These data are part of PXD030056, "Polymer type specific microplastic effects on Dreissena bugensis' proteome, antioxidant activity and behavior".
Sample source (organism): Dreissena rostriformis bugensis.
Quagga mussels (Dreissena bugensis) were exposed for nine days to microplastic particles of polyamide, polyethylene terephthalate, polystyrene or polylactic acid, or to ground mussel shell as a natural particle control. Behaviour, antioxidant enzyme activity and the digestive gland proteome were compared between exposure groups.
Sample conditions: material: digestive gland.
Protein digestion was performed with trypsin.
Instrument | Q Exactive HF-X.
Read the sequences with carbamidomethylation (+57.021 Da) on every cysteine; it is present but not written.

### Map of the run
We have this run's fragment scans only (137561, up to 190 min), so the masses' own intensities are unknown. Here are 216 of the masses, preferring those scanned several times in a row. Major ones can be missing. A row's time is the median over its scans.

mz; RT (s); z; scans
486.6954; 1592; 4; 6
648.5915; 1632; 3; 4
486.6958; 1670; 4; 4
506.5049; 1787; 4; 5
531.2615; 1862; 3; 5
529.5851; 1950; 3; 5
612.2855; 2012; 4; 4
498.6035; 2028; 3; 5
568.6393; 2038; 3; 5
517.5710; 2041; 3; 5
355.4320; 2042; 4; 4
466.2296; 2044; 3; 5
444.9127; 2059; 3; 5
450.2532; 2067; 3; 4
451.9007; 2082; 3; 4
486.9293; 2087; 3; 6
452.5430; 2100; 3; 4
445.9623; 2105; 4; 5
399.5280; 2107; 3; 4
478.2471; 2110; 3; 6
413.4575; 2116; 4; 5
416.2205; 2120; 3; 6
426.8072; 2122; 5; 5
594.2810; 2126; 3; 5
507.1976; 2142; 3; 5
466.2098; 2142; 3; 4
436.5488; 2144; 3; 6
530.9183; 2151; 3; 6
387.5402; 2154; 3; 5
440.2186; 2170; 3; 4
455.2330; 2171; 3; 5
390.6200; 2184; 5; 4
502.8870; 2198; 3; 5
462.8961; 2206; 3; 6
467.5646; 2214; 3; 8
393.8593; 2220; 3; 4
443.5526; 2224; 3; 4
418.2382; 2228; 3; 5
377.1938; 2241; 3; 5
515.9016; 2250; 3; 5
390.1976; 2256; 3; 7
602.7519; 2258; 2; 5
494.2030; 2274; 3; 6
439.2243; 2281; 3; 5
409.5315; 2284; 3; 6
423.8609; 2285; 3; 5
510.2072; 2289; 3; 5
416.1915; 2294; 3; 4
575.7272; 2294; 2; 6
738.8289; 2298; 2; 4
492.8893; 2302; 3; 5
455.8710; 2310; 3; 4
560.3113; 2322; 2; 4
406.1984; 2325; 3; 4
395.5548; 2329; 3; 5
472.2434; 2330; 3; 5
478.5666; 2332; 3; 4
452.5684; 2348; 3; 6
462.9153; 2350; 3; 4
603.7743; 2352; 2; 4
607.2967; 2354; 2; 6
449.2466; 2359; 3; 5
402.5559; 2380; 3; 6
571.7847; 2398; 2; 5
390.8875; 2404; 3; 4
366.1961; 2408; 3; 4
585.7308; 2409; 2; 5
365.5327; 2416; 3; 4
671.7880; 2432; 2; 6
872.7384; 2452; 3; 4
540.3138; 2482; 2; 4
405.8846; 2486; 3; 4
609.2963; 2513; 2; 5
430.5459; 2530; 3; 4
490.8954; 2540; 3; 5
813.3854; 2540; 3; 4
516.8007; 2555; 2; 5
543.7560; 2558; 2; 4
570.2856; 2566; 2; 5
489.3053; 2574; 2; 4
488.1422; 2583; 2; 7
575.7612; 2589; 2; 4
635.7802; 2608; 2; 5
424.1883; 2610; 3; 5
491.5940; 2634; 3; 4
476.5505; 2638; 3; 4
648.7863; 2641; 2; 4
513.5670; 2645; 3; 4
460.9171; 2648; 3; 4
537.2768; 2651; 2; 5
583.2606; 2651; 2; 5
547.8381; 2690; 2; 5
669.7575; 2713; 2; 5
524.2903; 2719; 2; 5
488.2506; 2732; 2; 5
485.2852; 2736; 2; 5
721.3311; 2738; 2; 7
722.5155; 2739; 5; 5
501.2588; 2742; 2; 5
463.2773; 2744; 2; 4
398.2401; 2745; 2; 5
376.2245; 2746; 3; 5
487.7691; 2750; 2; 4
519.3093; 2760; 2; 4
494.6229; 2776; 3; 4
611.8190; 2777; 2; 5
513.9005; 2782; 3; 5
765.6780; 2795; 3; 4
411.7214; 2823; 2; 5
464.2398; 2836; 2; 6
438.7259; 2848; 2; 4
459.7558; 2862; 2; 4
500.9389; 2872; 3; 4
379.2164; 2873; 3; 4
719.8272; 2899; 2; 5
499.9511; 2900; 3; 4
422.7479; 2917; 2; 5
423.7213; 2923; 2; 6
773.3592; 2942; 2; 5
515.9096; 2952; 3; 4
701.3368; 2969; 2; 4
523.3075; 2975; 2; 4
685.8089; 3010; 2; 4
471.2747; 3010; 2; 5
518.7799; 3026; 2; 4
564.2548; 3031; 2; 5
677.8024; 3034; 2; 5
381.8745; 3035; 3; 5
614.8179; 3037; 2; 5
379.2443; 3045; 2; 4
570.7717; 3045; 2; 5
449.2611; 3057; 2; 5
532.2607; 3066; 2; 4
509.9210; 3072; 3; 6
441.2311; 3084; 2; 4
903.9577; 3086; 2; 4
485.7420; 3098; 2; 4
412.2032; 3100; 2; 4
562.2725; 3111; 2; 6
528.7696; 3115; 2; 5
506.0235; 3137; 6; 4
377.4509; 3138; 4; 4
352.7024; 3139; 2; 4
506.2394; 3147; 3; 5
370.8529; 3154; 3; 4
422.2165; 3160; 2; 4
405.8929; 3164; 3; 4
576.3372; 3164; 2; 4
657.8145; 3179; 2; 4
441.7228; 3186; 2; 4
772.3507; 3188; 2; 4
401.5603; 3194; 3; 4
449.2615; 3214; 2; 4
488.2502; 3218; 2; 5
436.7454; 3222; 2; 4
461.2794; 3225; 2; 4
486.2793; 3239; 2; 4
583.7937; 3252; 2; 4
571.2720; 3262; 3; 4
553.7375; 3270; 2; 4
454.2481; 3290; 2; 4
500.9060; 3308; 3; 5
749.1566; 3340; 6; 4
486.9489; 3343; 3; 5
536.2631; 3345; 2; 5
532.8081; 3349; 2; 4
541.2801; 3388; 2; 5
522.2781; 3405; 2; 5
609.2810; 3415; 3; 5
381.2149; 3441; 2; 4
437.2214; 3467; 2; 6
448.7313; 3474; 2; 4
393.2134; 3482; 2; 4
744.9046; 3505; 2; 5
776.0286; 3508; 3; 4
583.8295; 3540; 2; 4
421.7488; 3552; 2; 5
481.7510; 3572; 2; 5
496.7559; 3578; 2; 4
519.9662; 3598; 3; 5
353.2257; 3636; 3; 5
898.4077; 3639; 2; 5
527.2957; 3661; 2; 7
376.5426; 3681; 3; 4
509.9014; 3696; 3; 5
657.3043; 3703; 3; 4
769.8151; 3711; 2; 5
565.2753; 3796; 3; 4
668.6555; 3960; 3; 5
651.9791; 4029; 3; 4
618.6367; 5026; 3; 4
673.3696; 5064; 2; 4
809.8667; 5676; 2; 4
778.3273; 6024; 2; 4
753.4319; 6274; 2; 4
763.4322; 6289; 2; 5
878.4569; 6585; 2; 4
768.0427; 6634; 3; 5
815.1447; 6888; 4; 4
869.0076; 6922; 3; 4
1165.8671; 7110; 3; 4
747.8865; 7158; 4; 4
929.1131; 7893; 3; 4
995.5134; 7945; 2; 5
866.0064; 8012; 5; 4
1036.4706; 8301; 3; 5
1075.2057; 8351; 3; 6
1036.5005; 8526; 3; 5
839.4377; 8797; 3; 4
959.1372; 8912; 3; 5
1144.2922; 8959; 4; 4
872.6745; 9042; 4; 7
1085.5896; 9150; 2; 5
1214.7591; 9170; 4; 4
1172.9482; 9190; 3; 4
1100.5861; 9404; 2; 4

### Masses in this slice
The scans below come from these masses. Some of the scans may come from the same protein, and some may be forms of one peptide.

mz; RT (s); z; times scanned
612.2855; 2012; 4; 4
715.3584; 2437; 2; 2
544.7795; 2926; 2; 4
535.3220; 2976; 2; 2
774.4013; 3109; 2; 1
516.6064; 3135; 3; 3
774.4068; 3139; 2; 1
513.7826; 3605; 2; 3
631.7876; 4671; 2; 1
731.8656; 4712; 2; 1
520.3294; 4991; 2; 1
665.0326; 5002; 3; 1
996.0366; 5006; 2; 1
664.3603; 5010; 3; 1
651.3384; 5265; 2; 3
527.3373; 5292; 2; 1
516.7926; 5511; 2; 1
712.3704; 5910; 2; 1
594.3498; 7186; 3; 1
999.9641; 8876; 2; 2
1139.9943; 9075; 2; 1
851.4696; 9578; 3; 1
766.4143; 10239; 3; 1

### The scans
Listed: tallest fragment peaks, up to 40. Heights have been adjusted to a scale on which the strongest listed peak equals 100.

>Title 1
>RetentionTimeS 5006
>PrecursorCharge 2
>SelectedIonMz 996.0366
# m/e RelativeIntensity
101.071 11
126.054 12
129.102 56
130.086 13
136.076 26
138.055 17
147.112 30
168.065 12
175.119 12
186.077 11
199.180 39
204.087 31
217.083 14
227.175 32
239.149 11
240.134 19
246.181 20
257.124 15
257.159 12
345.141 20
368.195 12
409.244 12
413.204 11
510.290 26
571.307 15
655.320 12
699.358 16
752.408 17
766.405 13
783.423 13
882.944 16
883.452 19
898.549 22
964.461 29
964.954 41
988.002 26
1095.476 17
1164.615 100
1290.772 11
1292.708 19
Putative peptide: IISEQQKPTVDLETYVK, near certain
Assignments:
* 147.112 = y1
* 246.181 = y2
* 409.244 = y3
* 510.290 = y4
* 752.408 = y6
* 1164.615 = y10
* 1292.708 = y11
* 882.944 = y15^2+
* 227.175 = b2
* 571.307 = b5
* 699.358 = b6
* 129.102 = y1-H2O
* 130.086 = y1-NH3
* 766.405 = y13-NH3^2+
* 199.180 = a2
* 217.083 = int SE
* 257.124 = int QQ
* 257.159 = int QK
* 345.141 = int SEQ
* 413.204 = int PTVD
* 101.071 = imm Q
* 136.076 = imm Y
* 883.452 = y15^2+ iso1

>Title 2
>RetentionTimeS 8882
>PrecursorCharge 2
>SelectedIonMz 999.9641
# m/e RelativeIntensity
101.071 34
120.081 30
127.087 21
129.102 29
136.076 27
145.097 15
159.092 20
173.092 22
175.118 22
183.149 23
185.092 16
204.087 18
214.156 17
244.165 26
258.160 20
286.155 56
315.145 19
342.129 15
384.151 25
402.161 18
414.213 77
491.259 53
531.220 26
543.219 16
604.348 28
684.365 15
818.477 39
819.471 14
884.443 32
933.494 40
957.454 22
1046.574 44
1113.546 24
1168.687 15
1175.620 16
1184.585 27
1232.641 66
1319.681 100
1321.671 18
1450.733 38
Putative peptide: TAGGDFMSGELDTLLSQTR, very likely
Assignments:
* 175.118 = y1
* 491.259 = y4
* 604.348 = y5
* 818.477 = y7
* 933.494 = y8
* 1046.574 = y9
* 1175.620 = y10
* 1232.641 = y11
* 1319.681 = y12
* 1450.733 = y13
* 173.092 = b2
* 402.161 = b5
* 258.160 = y2-H2O
* 384.151 = b5-H2O
* 531.220 = b6-H2O
* 145.097 = a2
* 101.071 = imm Q
* 120.081 = imm F

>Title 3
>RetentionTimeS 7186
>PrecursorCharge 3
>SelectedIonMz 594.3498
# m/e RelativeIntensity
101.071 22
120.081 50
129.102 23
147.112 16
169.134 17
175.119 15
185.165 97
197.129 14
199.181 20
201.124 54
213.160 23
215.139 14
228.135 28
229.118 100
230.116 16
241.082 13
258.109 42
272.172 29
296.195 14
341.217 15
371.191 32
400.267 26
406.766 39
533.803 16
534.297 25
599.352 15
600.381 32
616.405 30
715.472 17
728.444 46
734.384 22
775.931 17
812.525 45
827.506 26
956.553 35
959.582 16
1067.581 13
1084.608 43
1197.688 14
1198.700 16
Putative peptide: LVQELIQEVQSIKPR with an M+1 precursor, near certain
Assignments:
* 175.119 = y1
* 272.172 = y2
* 400.267 = y3
* 600.381 = y5
* 728.444 = y6
* 827.506 = y7
* 956.553 = y8
* 1084.608 = y9
* 1197.688 = y10
* 599.352 = y10^2+
* 213.160 = b2
* 341.217 = b3
* 1067.581 = y9-NH3
* 533.803 = y9-H2O^2+
* 534.297 = y9-NH3^2+
* 775.931 = y13-NH3^2+
* 185.165 = a2
* 201.124 = int SI
* 228.135 = int VQ
* 229.118 = int EV
* 258.109 = int QE
* 371.191 = int QEL
* 101.071 = imm Q
* 1198.700 = y10 iso1

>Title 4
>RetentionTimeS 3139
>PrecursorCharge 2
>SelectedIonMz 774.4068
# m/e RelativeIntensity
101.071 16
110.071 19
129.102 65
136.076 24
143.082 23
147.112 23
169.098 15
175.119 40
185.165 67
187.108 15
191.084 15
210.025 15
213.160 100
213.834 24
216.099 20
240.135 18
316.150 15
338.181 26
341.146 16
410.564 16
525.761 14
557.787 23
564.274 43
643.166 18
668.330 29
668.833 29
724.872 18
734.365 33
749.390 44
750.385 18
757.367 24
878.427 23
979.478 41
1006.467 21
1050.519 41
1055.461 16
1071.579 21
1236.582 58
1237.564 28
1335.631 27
Putative peptide: VLVGEATEGKPEYR, near certain
Assignments:
* 175.119 = y1
* 338.181 = y2
* 564.274 = y4
* 749.390 = y6
* 878.427 = y7
* 979.478 = y8
* 1050.519 = y9
* 525.761 = y9^2+
* 1236.582 = y11
* 1335.631 = y12
* 668.330 = y12^2+
* 724.872 = y13^2+
* 213.160 = b2
* 185.165 = a2
* 136.076 = imm Y
* 668.833 = y12^2+ iso1

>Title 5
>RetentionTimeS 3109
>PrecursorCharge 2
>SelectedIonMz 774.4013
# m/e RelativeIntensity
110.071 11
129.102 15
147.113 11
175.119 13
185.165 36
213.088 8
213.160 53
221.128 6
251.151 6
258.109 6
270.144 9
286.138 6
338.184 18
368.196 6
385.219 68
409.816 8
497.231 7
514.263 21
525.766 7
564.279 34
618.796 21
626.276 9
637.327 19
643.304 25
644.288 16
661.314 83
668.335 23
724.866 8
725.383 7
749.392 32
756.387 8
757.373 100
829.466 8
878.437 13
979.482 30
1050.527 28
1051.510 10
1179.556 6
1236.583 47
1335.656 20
Same precursor as scan 4. Shared peaks include scan 4's y7, y8, y9, y9^2+, y11, y12, y12^2+ and y13^2+.
Putative peptide: VLVGEATEGKPEYR, very likely
Assignments:
* 175.119 = y1
* 338.184 = y2
* 564.279 = y4
* 749.392 = y6
* 878.437 = y7
* 979.482 = y8
* 1050.527 = y9
* 525.766 = y9^2+
* 1179.556 = y10
* 1236.583 = y11
* 618.796 = y11^2+
* 1335.656 = y12
* 668.335 = y12^2+
* 724.866 = y13^2+
* 213.160 = b2
* 185.165 = a2
* 258.109 = int GEA
* 286.138 = int VGE

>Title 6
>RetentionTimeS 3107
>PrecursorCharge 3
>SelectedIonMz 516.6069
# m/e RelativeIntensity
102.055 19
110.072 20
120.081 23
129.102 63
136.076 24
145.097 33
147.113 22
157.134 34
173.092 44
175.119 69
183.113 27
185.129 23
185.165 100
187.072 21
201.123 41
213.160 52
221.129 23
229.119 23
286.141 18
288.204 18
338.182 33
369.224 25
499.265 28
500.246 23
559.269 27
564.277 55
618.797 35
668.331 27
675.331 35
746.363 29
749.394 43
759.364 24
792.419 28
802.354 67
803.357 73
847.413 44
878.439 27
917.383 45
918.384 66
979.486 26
Same neutral mass as scan 4, in a different charge state. Shared peaks include that scan's b2, y1, y2, y4, y6, y7, y8 and y12^2+.
Putative peptide: VLVGEATEGKPEYR, near certain
Assignments:
* 175.119 = y1
* 338.182 = y2
* 564.277 = y4
* 749.394 = y6
* 878.439 = y7
* 979.486 = y8
* 618.797 = y11^2+
* 668.331 = y12^2+
* 213.160 = b2
* 185.165 = a2
* 286.141 = int VGE
* 102.055 = imm E
* 136.076 = imm Y

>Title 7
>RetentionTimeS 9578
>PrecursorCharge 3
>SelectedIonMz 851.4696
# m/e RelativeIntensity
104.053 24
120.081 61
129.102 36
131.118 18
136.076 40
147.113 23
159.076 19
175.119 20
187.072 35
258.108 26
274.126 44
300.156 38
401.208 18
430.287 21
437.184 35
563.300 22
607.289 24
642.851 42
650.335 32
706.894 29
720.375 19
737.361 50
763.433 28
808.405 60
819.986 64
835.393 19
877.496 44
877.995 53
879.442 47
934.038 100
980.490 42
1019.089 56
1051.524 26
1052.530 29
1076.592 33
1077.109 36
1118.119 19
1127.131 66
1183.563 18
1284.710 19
Putative peptide: DAITDGIIDLIKPSVIEVDDRVR, near certain
Assignments:
* 175.119 = y1
* 430.287 = y3
* 1284.710 = y11
* 642.851 = y11^2+
* 706.894 = y12^2+
* 763.433 = y13^2+
* 819.986 = y14^2+
* 877.496 = y15^2+
* 934.038 = y16^2+
* 1019.089 = y18^2+
* 1076.592 = y19^2+
* 1127.131 = y20^2+
* 187.072 = b2
* 300.156 = b3
* 401.208 = b4
* 1118.119 = y20-H2O^2+
* 159.076 = a2
* 877.995 = y15^2+ iso1
Further peaks fit a co-eluting peptide: LCYVALDFEQEMATAASSSSLEK, 3+, precursor 850.73. Ions: y1 147.113, b3 437.184, b5 607.289, y6 650.335, b6 720.375, y8 808.405, y9 879.442, y10 980.490, y11 1051.524

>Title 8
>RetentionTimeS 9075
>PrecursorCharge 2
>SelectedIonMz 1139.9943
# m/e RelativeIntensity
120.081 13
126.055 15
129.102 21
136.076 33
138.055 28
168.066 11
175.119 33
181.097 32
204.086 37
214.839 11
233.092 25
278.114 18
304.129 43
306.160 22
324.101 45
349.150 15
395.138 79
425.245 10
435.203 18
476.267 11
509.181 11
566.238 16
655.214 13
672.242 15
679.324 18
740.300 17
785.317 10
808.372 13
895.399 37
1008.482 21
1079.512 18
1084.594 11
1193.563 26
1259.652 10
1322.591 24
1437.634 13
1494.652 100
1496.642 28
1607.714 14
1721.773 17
Putative peptide: YCAYNIGDENALSELMEMR, near certain
Assignments:
* 175.119 = y1
* 306.160 = y2
* 435.203 = y3
* 566.238 = y4
* 679.324 = y5
* 808.372 = y6
* 895.399 = y7
* 1008.482 = y8
* 1079.512 = y9
* 1193.563 = y10
* 1322.591 = y11
* 1437.634 = y12
* 1494.652 = y13
* 1607.714 = y14
* 1721.773 = y15
* 324.101 = b2
* 395.138 = b3
* 672.242 = b5
* 785.317 = b6
* 655.214 = b5-NH3
* 278.114 = int YN
* 349.150 = int AYN
* 509.181 = int CAYN
* 136.076 = imm Y

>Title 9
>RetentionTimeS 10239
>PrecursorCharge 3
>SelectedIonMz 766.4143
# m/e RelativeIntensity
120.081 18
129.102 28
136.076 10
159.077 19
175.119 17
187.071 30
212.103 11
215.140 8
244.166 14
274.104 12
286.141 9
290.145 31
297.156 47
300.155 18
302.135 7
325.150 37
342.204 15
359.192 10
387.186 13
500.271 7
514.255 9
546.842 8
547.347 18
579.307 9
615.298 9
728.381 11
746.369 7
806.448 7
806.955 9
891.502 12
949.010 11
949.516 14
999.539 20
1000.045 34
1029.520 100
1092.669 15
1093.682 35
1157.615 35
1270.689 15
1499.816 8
Relative to scan 7, this peptide measures about 255.17 Da lighter. Shared peaks include that scan's b2, b3 and y1. Moved by the same mass, divided by the ion's charge: that scan's y12^2+ to 579.307 (y10^2+ here), y16^2+ to 806.448 (y14^2+ here), y18^2+ to 891.502 (y16^2+ here), y19^2+ to 949.010 (y17^2+ here), y20^2+ to 999.539 (y18^2+ here).
Putative peptide: DAITDGIIDLIKPSVIEVDDR, near certain
Assignments:
* 175.119 = y1
* 290.145 = y2
* 746.369 = y6
* 1029.520 = y9
* 1157.615 = y10
* 579.307 = y10^2+
* 1270.689 = y11
* 806.448 = y14^2+
* 891.502 = y16^2+
* 949.010 = y17^2+
* 999.539 = y18^2+
* 187.071 = b2
* 300.155 = b3
* 159.077 = a2
* 215.140 = int IT
* 274.104 = int TDG
* 286.141 = int DGI
* 342.204 = int IID
* 387.186 = int ITDG
* 806.955 = y14^2+ iso1
* 949.516 = y17^2+ iso1
* 1000.045 = y18^2+ iso1

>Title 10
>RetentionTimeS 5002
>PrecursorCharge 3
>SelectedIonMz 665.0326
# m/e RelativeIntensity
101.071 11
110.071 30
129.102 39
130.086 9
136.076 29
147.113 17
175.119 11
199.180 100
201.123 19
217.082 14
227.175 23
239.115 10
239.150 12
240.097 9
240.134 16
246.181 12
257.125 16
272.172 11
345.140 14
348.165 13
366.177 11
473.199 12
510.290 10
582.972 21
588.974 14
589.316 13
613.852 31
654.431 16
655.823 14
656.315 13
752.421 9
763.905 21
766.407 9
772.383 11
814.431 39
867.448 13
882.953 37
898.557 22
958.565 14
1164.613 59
Putative peptide: IISEQQKPTVDLETYVK with an M+2 precursor, very likely
Assignments:
* 147.113 = y1
* 246.181 = y2
* 510.290 = y4
* 752.421 = y6
* 867.448 = y7
* 1164.613 = y10
* 882.953 = y15^2+
* 588.974 = y15^3+
* 227.175 = b2
* 129.102 = y1-H2O
* 130.086 = y1-NH3
* 766.407 = y13-NH3^2+
* 199.180 = a2
* 201.123 = int IS
* 217.082 = int SE
* 257.125 = int QQ
* 345.140 = int SEQ
* 473.199 = int SEQQ
* 101.071 = imm Q
* 136.076 = imm Y

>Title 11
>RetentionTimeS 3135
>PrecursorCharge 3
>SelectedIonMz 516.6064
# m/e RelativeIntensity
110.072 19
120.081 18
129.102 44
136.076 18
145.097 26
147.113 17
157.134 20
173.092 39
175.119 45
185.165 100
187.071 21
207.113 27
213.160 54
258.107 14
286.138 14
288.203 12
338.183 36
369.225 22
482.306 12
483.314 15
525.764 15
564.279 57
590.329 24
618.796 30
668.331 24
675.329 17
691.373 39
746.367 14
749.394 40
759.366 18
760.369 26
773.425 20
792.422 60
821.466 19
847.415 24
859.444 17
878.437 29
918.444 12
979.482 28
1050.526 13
The same precursor as scan 6 and at about the same time. Recurring here: scan 6's y1, y2, y4, y6, y7, y8, y11^2+ and y12^2+.
Putative peptide: VLVGEATEGKPEYR, near certain
Assignments:
* 175.119 = y1
* 338.183 = y2
* 564.279 = y4
* 749.394 = y6
* 878.437 = y7
* 979.482 = y8
* 1050.526 = y9
* 525.764 = y9^2+
* 618.796 = y11^2+
* 668.331 = y12^2+
* 213.160 = b2
* 185.165 = a2
* 145.097 = int AT-CO
* 173.092 = int AT
* 187.071 = int GE
* 258.107 = int GEA
* 286.138 = int VGE
* 136.076 = imm Y

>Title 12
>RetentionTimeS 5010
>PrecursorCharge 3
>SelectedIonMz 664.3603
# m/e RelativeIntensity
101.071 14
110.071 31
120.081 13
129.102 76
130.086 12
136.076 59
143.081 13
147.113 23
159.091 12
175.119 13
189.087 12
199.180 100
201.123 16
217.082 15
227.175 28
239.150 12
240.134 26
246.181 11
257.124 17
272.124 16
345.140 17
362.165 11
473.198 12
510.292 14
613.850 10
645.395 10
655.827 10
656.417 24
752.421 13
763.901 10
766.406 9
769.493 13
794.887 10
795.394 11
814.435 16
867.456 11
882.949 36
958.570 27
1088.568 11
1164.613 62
The same neutral mass as scan 1, at another charge and at about the same time. Shared peaks include scan 1's b2, y1, y2, y4, y6, y10 and y15^2+.
Putative peptide: IISEQQKPTVDLETYVK, very likely
Assignments:
* 147.113 = y1
* 246.181 = y2
* 510.292 = y4
* 752.421 = y6
* 1164.613 = y10
* 882.949 = y15^2+
* 227.175 = b2
* 129.102 = y1-H2O
* 130.086 = y1-NH3
* 766.406 = y13-NH3^2+
* 199.180 = a2
* 189.087 = int SE-CO
* 201.123 = int IS
* 217.082 = int SE
* 257.124 = int QQ
* 345.140 = int SEQ
* 473.198 = int SEQQ
* 101.071 = imm Q
* 136.076 = imm Y

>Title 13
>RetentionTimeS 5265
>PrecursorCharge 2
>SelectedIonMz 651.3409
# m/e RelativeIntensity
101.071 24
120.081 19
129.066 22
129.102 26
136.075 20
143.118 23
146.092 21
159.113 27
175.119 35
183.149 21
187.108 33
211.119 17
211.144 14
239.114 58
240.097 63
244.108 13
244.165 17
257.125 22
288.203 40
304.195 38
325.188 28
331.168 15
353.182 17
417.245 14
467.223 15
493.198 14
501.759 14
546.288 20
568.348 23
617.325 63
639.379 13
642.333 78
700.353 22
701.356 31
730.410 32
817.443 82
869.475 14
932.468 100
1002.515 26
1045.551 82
Putative peptide: QQIDSLAEELR, near certain
Assignments:
* 175.119 = y1
* 288.203 = y2
* 417.245 = y3
* 546.288 = y4
* 617.325 = y5
* 730.410 = y6
* 817.443 = y7
* 932.468 = y8
* 1045.551 = y9
* 257.125 = b2
* 239.114 = b2-H2O
* 240.097 = b2-NH3
* 353.182 = b3-NH3
* 467.223 = b4-H2O
* 101.071 = a1
* 642.333 = parent-H2O^2+

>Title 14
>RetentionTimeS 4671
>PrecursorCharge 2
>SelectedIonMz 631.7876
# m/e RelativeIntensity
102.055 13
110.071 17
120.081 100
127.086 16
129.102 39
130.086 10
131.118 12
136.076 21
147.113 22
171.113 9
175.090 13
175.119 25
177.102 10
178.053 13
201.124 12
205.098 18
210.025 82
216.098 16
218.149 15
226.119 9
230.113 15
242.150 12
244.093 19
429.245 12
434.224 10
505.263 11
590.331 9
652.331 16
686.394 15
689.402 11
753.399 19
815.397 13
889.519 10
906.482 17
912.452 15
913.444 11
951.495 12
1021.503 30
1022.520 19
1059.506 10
Putative peptide: FGDGAYFATDAK, near certain
Assignments:
* 147.113 = y1
* 218.149 = y2
* 434.224 = y4
* 505.263 = y5
* 652.331 = y6
* 815.397 = y7
* 205.098 = b2
* 129.102 = y1-H2O
* 130.086 = y1-NH3
* 201.124 = y2-NH3
* 177.102 = a2
* 244.093 = int DGA
* 120.081 = imm F
* 136.076 = imm Y

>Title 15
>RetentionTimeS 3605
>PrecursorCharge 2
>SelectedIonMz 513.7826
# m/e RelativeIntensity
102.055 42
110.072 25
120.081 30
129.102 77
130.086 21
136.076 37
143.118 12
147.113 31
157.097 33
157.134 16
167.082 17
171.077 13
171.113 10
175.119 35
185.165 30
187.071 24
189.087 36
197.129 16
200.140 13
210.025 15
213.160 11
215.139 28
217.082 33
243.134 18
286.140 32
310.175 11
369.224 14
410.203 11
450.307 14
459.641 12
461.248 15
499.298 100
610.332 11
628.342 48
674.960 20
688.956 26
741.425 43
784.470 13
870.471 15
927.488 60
Putative peptide: VGEIEPNIR, near certain
Assignments:
* 175.119 = y1
* 499.298 = y4
* 628.342 = y5
* 741.425 = y6
* 870.471 = y7
* 927.488 = y8
* 157.097 = b2
* 286.140 = b3
* 610.332 = y5-H2O
* 129.102 = a2
* 187.071 = int GE
* 215.139 = int EI-CO
* 243.134 = int EI
* 102.055 = imm E

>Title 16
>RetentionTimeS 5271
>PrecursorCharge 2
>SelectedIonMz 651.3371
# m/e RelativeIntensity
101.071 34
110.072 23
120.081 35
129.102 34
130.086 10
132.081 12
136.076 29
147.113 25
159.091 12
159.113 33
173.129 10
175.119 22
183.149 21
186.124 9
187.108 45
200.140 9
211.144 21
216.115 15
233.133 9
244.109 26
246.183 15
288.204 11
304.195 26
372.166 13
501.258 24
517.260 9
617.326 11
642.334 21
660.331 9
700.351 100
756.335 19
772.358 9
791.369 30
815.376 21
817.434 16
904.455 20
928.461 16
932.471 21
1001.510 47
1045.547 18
Same precursor as scan 13 and at about the same time. Shared peaks include scan 13's y1, y2, y5, y8 and y9.
Putative peptide: QQIDSLAEELR, near certain
Assignments:
* 175.119 = y1
* 288.204 = y2
* 617.326 = y5
* 932.471 = y8
* 1045.547 = y9
* 101.071 = a1
* 642.334 = parent-H2O^2+

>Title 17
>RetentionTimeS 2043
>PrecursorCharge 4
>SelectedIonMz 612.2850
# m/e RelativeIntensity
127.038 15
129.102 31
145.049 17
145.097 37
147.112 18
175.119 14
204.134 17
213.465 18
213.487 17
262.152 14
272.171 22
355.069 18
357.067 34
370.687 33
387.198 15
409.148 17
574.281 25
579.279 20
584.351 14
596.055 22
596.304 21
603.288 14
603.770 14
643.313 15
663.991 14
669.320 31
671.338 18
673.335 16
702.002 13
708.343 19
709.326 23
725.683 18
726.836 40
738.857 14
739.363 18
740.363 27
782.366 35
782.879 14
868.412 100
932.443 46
Putative peptide: not identified

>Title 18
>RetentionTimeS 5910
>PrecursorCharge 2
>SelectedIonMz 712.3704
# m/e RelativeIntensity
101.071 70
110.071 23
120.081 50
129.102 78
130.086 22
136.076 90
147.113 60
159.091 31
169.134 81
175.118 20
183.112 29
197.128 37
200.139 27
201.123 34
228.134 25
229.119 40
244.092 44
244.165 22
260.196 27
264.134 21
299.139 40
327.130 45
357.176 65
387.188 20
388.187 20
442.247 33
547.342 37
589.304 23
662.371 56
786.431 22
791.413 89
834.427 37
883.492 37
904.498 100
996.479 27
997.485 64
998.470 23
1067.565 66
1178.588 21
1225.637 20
Putative peptide: LDQYLEDSSLLK, near certain
Assignments:
* 147.113 = y1
* 260.196 = y2
* 547.342 = y5
* 662.371 = y6
* 791.413 = y7
* 904.498 = y8
* 1067.565 = y9
* 229.119 = b2
* 357.176 = b3
* 129.102 = y1-H2O
* 130.086 = y1-NH3
* 1178.588 = y10-NH3
* 589.304 = y10-H2O^2+
* 201.123 = a2
* 244.092 = int DQ
* 101.071 = imm Q
* 136.076 = imm Y

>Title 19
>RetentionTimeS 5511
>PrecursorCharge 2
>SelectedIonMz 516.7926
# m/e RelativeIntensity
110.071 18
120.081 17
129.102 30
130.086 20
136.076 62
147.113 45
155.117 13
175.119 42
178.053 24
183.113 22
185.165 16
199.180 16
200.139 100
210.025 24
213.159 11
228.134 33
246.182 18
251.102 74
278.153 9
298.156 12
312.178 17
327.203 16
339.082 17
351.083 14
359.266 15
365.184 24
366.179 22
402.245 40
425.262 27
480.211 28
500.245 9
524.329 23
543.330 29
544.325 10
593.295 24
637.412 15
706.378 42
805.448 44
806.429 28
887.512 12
Putative peptide: NLVLIDSMK, near certain
Assignments:
* 147.113 = y1
* 278.153 = y2
* 365.184 = y3
* 480.211 = y4
* 593.295 = y5
* 706.378 = y6
* 805.448 = y7
* 228.134 = b2
* 327.203 = b3
* 129.102 = y1-H2O
* 130.086 = y1-NH3
* 200.139 = a2

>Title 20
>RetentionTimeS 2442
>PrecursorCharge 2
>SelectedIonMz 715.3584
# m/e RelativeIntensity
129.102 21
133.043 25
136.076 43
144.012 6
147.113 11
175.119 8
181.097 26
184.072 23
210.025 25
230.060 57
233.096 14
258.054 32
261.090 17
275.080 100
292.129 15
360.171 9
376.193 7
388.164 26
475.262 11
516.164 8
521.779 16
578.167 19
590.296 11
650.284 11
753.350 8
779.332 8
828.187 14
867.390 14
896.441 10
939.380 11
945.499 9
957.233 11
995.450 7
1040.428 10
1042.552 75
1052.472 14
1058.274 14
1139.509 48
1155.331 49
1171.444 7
Putative peptide: CNLPGGQVEE(me)GKK, long shot; else CNLPGGQVE(me)EGKK, long shot; else CNLPGGQVEEGK(me)K, long shot
Localization is not certain.
Assignments (top candidate):
* 147.113 = y1
* 945.499 = y9
* 1042.552 = y10
* 521.779 = y10^2+
* 275.080 = b2
* 388.164 = b3
* 129.102 = y1-H2O
* 258.054 = b2-NH3
* 133.043 = a1
* 360.171 = a3

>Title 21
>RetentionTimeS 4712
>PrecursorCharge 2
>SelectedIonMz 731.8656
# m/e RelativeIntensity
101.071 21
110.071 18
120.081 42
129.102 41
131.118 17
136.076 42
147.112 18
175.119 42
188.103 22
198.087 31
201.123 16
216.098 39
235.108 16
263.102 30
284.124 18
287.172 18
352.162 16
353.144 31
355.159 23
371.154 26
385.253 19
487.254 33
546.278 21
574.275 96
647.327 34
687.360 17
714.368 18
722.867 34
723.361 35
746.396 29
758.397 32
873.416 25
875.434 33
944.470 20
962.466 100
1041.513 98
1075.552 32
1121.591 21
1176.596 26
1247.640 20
Putative peptide: QSATLSEVTWQGR, near certain
Assignments:
* 175.119 = y1
* 546.278 = y4
* 647.327 = y5
* 746.396 = y6
* 875.434 = y7
* 962.466 = y8
* 1075.552 = y9
* 1176.596 = y10
* 1247.640 = y11
* 216.098 = b2
* 944.470 = y8-H2O
* 198.087 = b2-H2O
* 371.154 = b4-NH3
* 101.071 = a1
* 188.103 = a2
* 722.867 = parent-H2O^2+
* 723.361 = parent-NH3^2+
* 201.123 = int LS

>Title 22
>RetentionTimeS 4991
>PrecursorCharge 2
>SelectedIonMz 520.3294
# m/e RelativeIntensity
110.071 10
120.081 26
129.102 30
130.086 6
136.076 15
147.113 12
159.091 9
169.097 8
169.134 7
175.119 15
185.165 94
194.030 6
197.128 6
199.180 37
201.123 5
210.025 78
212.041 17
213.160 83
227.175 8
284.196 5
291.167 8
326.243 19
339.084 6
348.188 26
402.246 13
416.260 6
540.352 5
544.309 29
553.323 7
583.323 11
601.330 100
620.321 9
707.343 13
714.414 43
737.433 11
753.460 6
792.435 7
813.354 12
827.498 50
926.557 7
Putative peptide: IVLIGPVGSGK, near certain
Assignments:
* 147.113 = y1
* 291.167 = y3
* 348.188 = y4
* 544.309 = y6
* 601.330 = y7
* 714.414 = y8
* 827.498 = y9
* 213.160 = b2
* 326.243 = b3
* 129.102 = y1-H2O
* 130.086 = y1-NH3
* 583.323 = y7-H2O
* 185.165 = a2
* 169.134 = int PV-CO
* 197.128 = int PV
* 199.180 = int LI-CO
* 227.175 = int LI
* 284.196 = int LIG

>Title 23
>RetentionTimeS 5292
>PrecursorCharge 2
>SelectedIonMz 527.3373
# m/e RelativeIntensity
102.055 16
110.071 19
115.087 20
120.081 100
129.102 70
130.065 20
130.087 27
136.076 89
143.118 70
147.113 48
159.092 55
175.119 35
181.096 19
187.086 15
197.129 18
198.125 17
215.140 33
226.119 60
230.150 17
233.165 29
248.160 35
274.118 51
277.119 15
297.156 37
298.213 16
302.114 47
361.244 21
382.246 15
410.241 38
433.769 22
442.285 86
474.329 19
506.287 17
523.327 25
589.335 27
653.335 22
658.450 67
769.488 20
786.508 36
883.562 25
Putative peptide: GIPQAIILTK, near certain
Assignments:
* 147.113 = y1
* 248.160 = y2
* 361.244 = y3
* 474.329 = y4
* 658.450 = y6
* 786.508 = y7
* 883.562 = y8
* 442.285 = y8^2+
* 129.102 = y1-H2O
* 130.087 = y1-NH3
* 230.150 = y2-H2O
* 769.488 = y7-NH3
* 433.769 = y8-NH3^2+
* 143.118 = a2
* 297.156 = int PQA
* 298.213 = int AII
* 410.241 = int IPQA
* 523.327 = int PQAII

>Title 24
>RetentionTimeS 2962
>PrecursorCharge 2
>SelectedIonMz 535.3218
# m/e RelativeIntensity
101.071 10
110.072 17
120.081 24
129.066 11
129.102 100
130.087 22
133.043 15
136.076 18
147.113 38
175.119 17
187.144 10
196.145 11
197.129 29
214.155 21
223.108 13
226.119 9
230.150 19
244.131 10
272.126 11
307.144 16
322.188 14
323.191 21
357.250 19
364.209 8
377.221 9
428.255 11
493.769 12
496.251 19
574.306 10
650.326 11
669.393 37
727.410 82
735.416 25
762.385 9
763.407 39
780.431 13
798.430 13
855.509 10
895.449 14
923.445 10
Putative peptide: ITKPQDLVR, very likely
Assignments:
* 175.119 = y1
* 727.410 = y6
* 364.209 = y6^2+
* 855.509 = y7
* 428.255 = y7^2+
* 197.129 = b2-H2O
* 187.144 = a2
* 101.071 = imm Q

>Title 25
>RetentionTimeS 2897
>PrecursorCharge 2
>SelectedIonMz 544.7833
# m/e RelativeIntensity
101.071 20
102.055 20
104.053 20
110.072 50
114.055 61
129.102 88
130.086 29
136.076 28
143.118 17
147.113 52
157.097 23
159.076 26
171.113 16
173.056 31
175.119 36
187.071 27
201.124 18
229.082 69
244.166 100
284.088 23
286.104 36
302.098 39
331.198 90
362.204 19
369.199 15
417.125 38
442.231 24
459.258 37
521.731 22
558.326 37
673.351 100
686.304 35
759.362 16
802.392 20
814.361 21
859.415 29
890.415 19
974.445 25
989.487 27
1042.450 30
Putative peptide: VGDDIQVTGGK, very likely
Assignments:
* 147.113 = y1
* 362.204 = y4
* 989.487 = y10
* 157.097 = b2
* 130.086 = y1-NH3
* 129.102 = a2
* 101.071 = imm Q

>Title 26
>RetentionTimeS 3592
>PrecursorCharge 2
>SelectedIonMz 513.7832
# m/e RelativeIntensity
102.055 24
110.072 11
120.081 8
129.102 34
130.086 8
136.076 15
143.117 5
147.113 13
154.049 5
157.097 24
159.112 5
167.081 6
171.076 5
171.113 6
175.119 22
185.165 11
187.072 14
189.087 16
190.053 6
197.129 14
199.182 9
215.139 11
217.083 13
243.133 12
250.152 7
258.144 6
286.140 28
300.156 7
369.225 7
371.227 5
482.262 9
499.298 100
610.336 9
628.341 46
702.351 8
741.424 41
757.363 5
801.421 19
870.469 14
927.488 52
Same precursor as scan 15 and at about the same time. Shared peaks include scan 15's b2, b3, y1, y4, y5, y6, y7 and y8.
Putative peptide: VGEIEPNIR, near certain
Assignments:
* 175.119 = y1
* 499.298 = y4
* 250.152 = y4^2+
* 628.341 = y5
* 741.424 = y6
* 870.469 = y7
* 927.488 = y8
* 157.097 = b2
* 286.140 = b3
* 610.336 = y5-H2O
* 129.102 = a2
* 258.144 = a3
* 187.072 = int GE
* 215.139 = int EI-CO
* 243.133 = int EI
* 300.156 = int GEI
* 102.055 = imm E

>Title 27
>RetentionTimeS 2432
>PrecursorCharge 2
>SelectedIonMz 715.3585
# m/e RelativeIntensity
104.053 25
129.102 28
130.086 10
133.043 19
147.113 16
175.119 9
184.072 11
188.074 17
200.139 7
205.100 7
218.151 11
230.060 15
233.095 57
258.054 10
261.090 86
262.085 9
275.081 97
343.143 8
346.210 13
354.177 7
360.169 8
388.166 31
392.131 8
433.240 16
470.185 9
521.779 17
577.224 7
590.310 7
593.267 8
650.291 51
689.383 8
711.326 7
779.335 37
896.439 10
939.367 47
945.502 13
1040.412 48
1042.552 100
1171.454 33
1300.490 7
Putative peptide: no peptide assigned

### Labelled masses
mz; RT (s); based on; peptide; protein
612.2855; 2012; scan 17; unassigned; -
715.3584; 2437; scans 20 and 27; CNLPGGQVEE(me)GKK (only a guess); Signal recognition particle subunit SRP68 (A0A9D4RC41), if the peptide is right
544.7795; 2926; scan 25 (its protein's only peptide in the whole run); VGDDIQVTGGK; Death domain-containing protein (A0A9D3Y7S0) (rests on one peptide)
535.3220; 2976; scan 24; ITKPQDLVR; Signal recognition particle subunit SRP68 (A0A9D4RC41)
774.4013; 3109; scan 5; VLVGEATEGKPEYR; Poly [ADP-ribose] polymerase 12 (A0A9D4BQM2)
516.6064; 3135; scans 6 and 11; VLVGEATEGKPEYR; Poly [ADP-ribose] polymerase 12 (A0A9D4BQM2)
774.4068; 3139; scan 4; VLVGEATEGKPEYR; Poly [ADP-ribose] polymerase 12 (A0A9D4BQM2)
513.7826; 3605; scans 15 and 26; VGEIEPNIR; Signal recognition particle subunit SRP68 (A0A9D4RC41)
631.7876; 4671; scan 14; FGDGAYFATDAK; Poly [ADP-ribose] polymerase 12 (A0A9D4BQM2)
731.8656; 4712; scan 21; QSATLSEVTWQGR; Signal recognition particle subunit SRP68 (A0A9D4RC41)
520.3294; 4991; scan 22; IVLIGPVGSGK; TLDc domain-containing protein (A0A9D3YWJ6)
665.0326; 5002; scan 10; IISEQQKPTVDLETYVK with an M+2 precursor; Biogenesis of lysosome-related organelles complex 1 subunit 7 (A0A9D4J0I2)
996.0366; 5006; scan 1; IISEQQKPTVDLETYVK; Biogenesis of lysosome-related organelles complex 1 subunit 7 (A0A9D4J0I2)
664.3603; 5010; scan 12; IISEQQKPTVDLETYVK; Biogenesis of lysosome-related organelles complex 1 subunit 7 (A0A9D4J0I2)
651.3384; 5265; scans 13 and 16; QQIDSLAEELR; Biogenesis of lysosome-related organelles complex 1 subunit 7 (A0A9D4J0I2)
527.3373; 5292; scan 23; GIPQAIILTK; TLDc domain-containing protein (A0A9D3YWJ6)
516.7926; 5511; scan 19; NLVLIDSMK; Signal recognition particle subunit SRP68 (A0A9D4RC41)
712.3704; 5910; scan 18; LDQYLEDSSLLK; Signal recognition particle subunit SRP68 (A0A9D4RC41)
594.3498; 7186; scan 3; LVQELIQEVQSIKPR with an M+1 precursor; TLDc domain-containing protein (A0A9D3YWJ6)
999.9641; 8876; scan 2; TAGGDFMSGELDTLLSQTR; Signal recognition particle subunit SRP68 (A0A9D4RC41)
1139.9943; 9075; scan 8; YCAYNIGDENALSELMEMR; Signal recognition particle subunit SRP68 (A0A9D4RC41)
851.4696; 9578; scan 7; DAITDGIIDLIKPSVIEVDDRVR; Biogenesis of lysosome-related organelles complex 1 subunit 7 (A0A9D4J0I2)
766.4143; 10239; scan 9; DAITDGIIDLIKPSVIEVDDR; Biogenesis of lysosome-related organelles complex 1 subunit 7 (A0A9D4J0I2)

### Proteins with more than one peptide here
- Scans 1, 7, 9, 10, 12, 13 and 16: 4 peptides of Biogenesis of lysosome-related organelles complex 1 subunit 7 (DPMN_144632, A0A9D4J0I2, Dreissena polymorpha). These scans cover residues 20-42 and 53-80 of its 127 residues.
- Scans 2, 8, 15, 18, 19, 21, 24 and 26: 7 peptides of Signal recognition particle subunit SRP68 (DPMN_025743, A0A9D4RC41, Dreissena polymorpha). These scans cover residues 162-189, 191-209, 212-224, 319-327, 341-349 and 483-494 of its 554 residues. Scan 20 may belong here too.
- Scans 3, 22 and 23: 3 peptides of TLDc domain-containing protein (DPMN_065761, A0A9D3YWJ6, Dreissena polymorpha). These scans cover residues 199-213, 222-232 and 369-378 of its 478 residues.
- Scans 4, 5, 6, 11 and 14: 2 peptides of Poly [ADP-ribose] polymerase 12 (DPMN_076555, A0A9D4BQM2, Dreissena polymorpha). These scans cover residues 1280-1291 and 1309-1322 of its 1387 residues.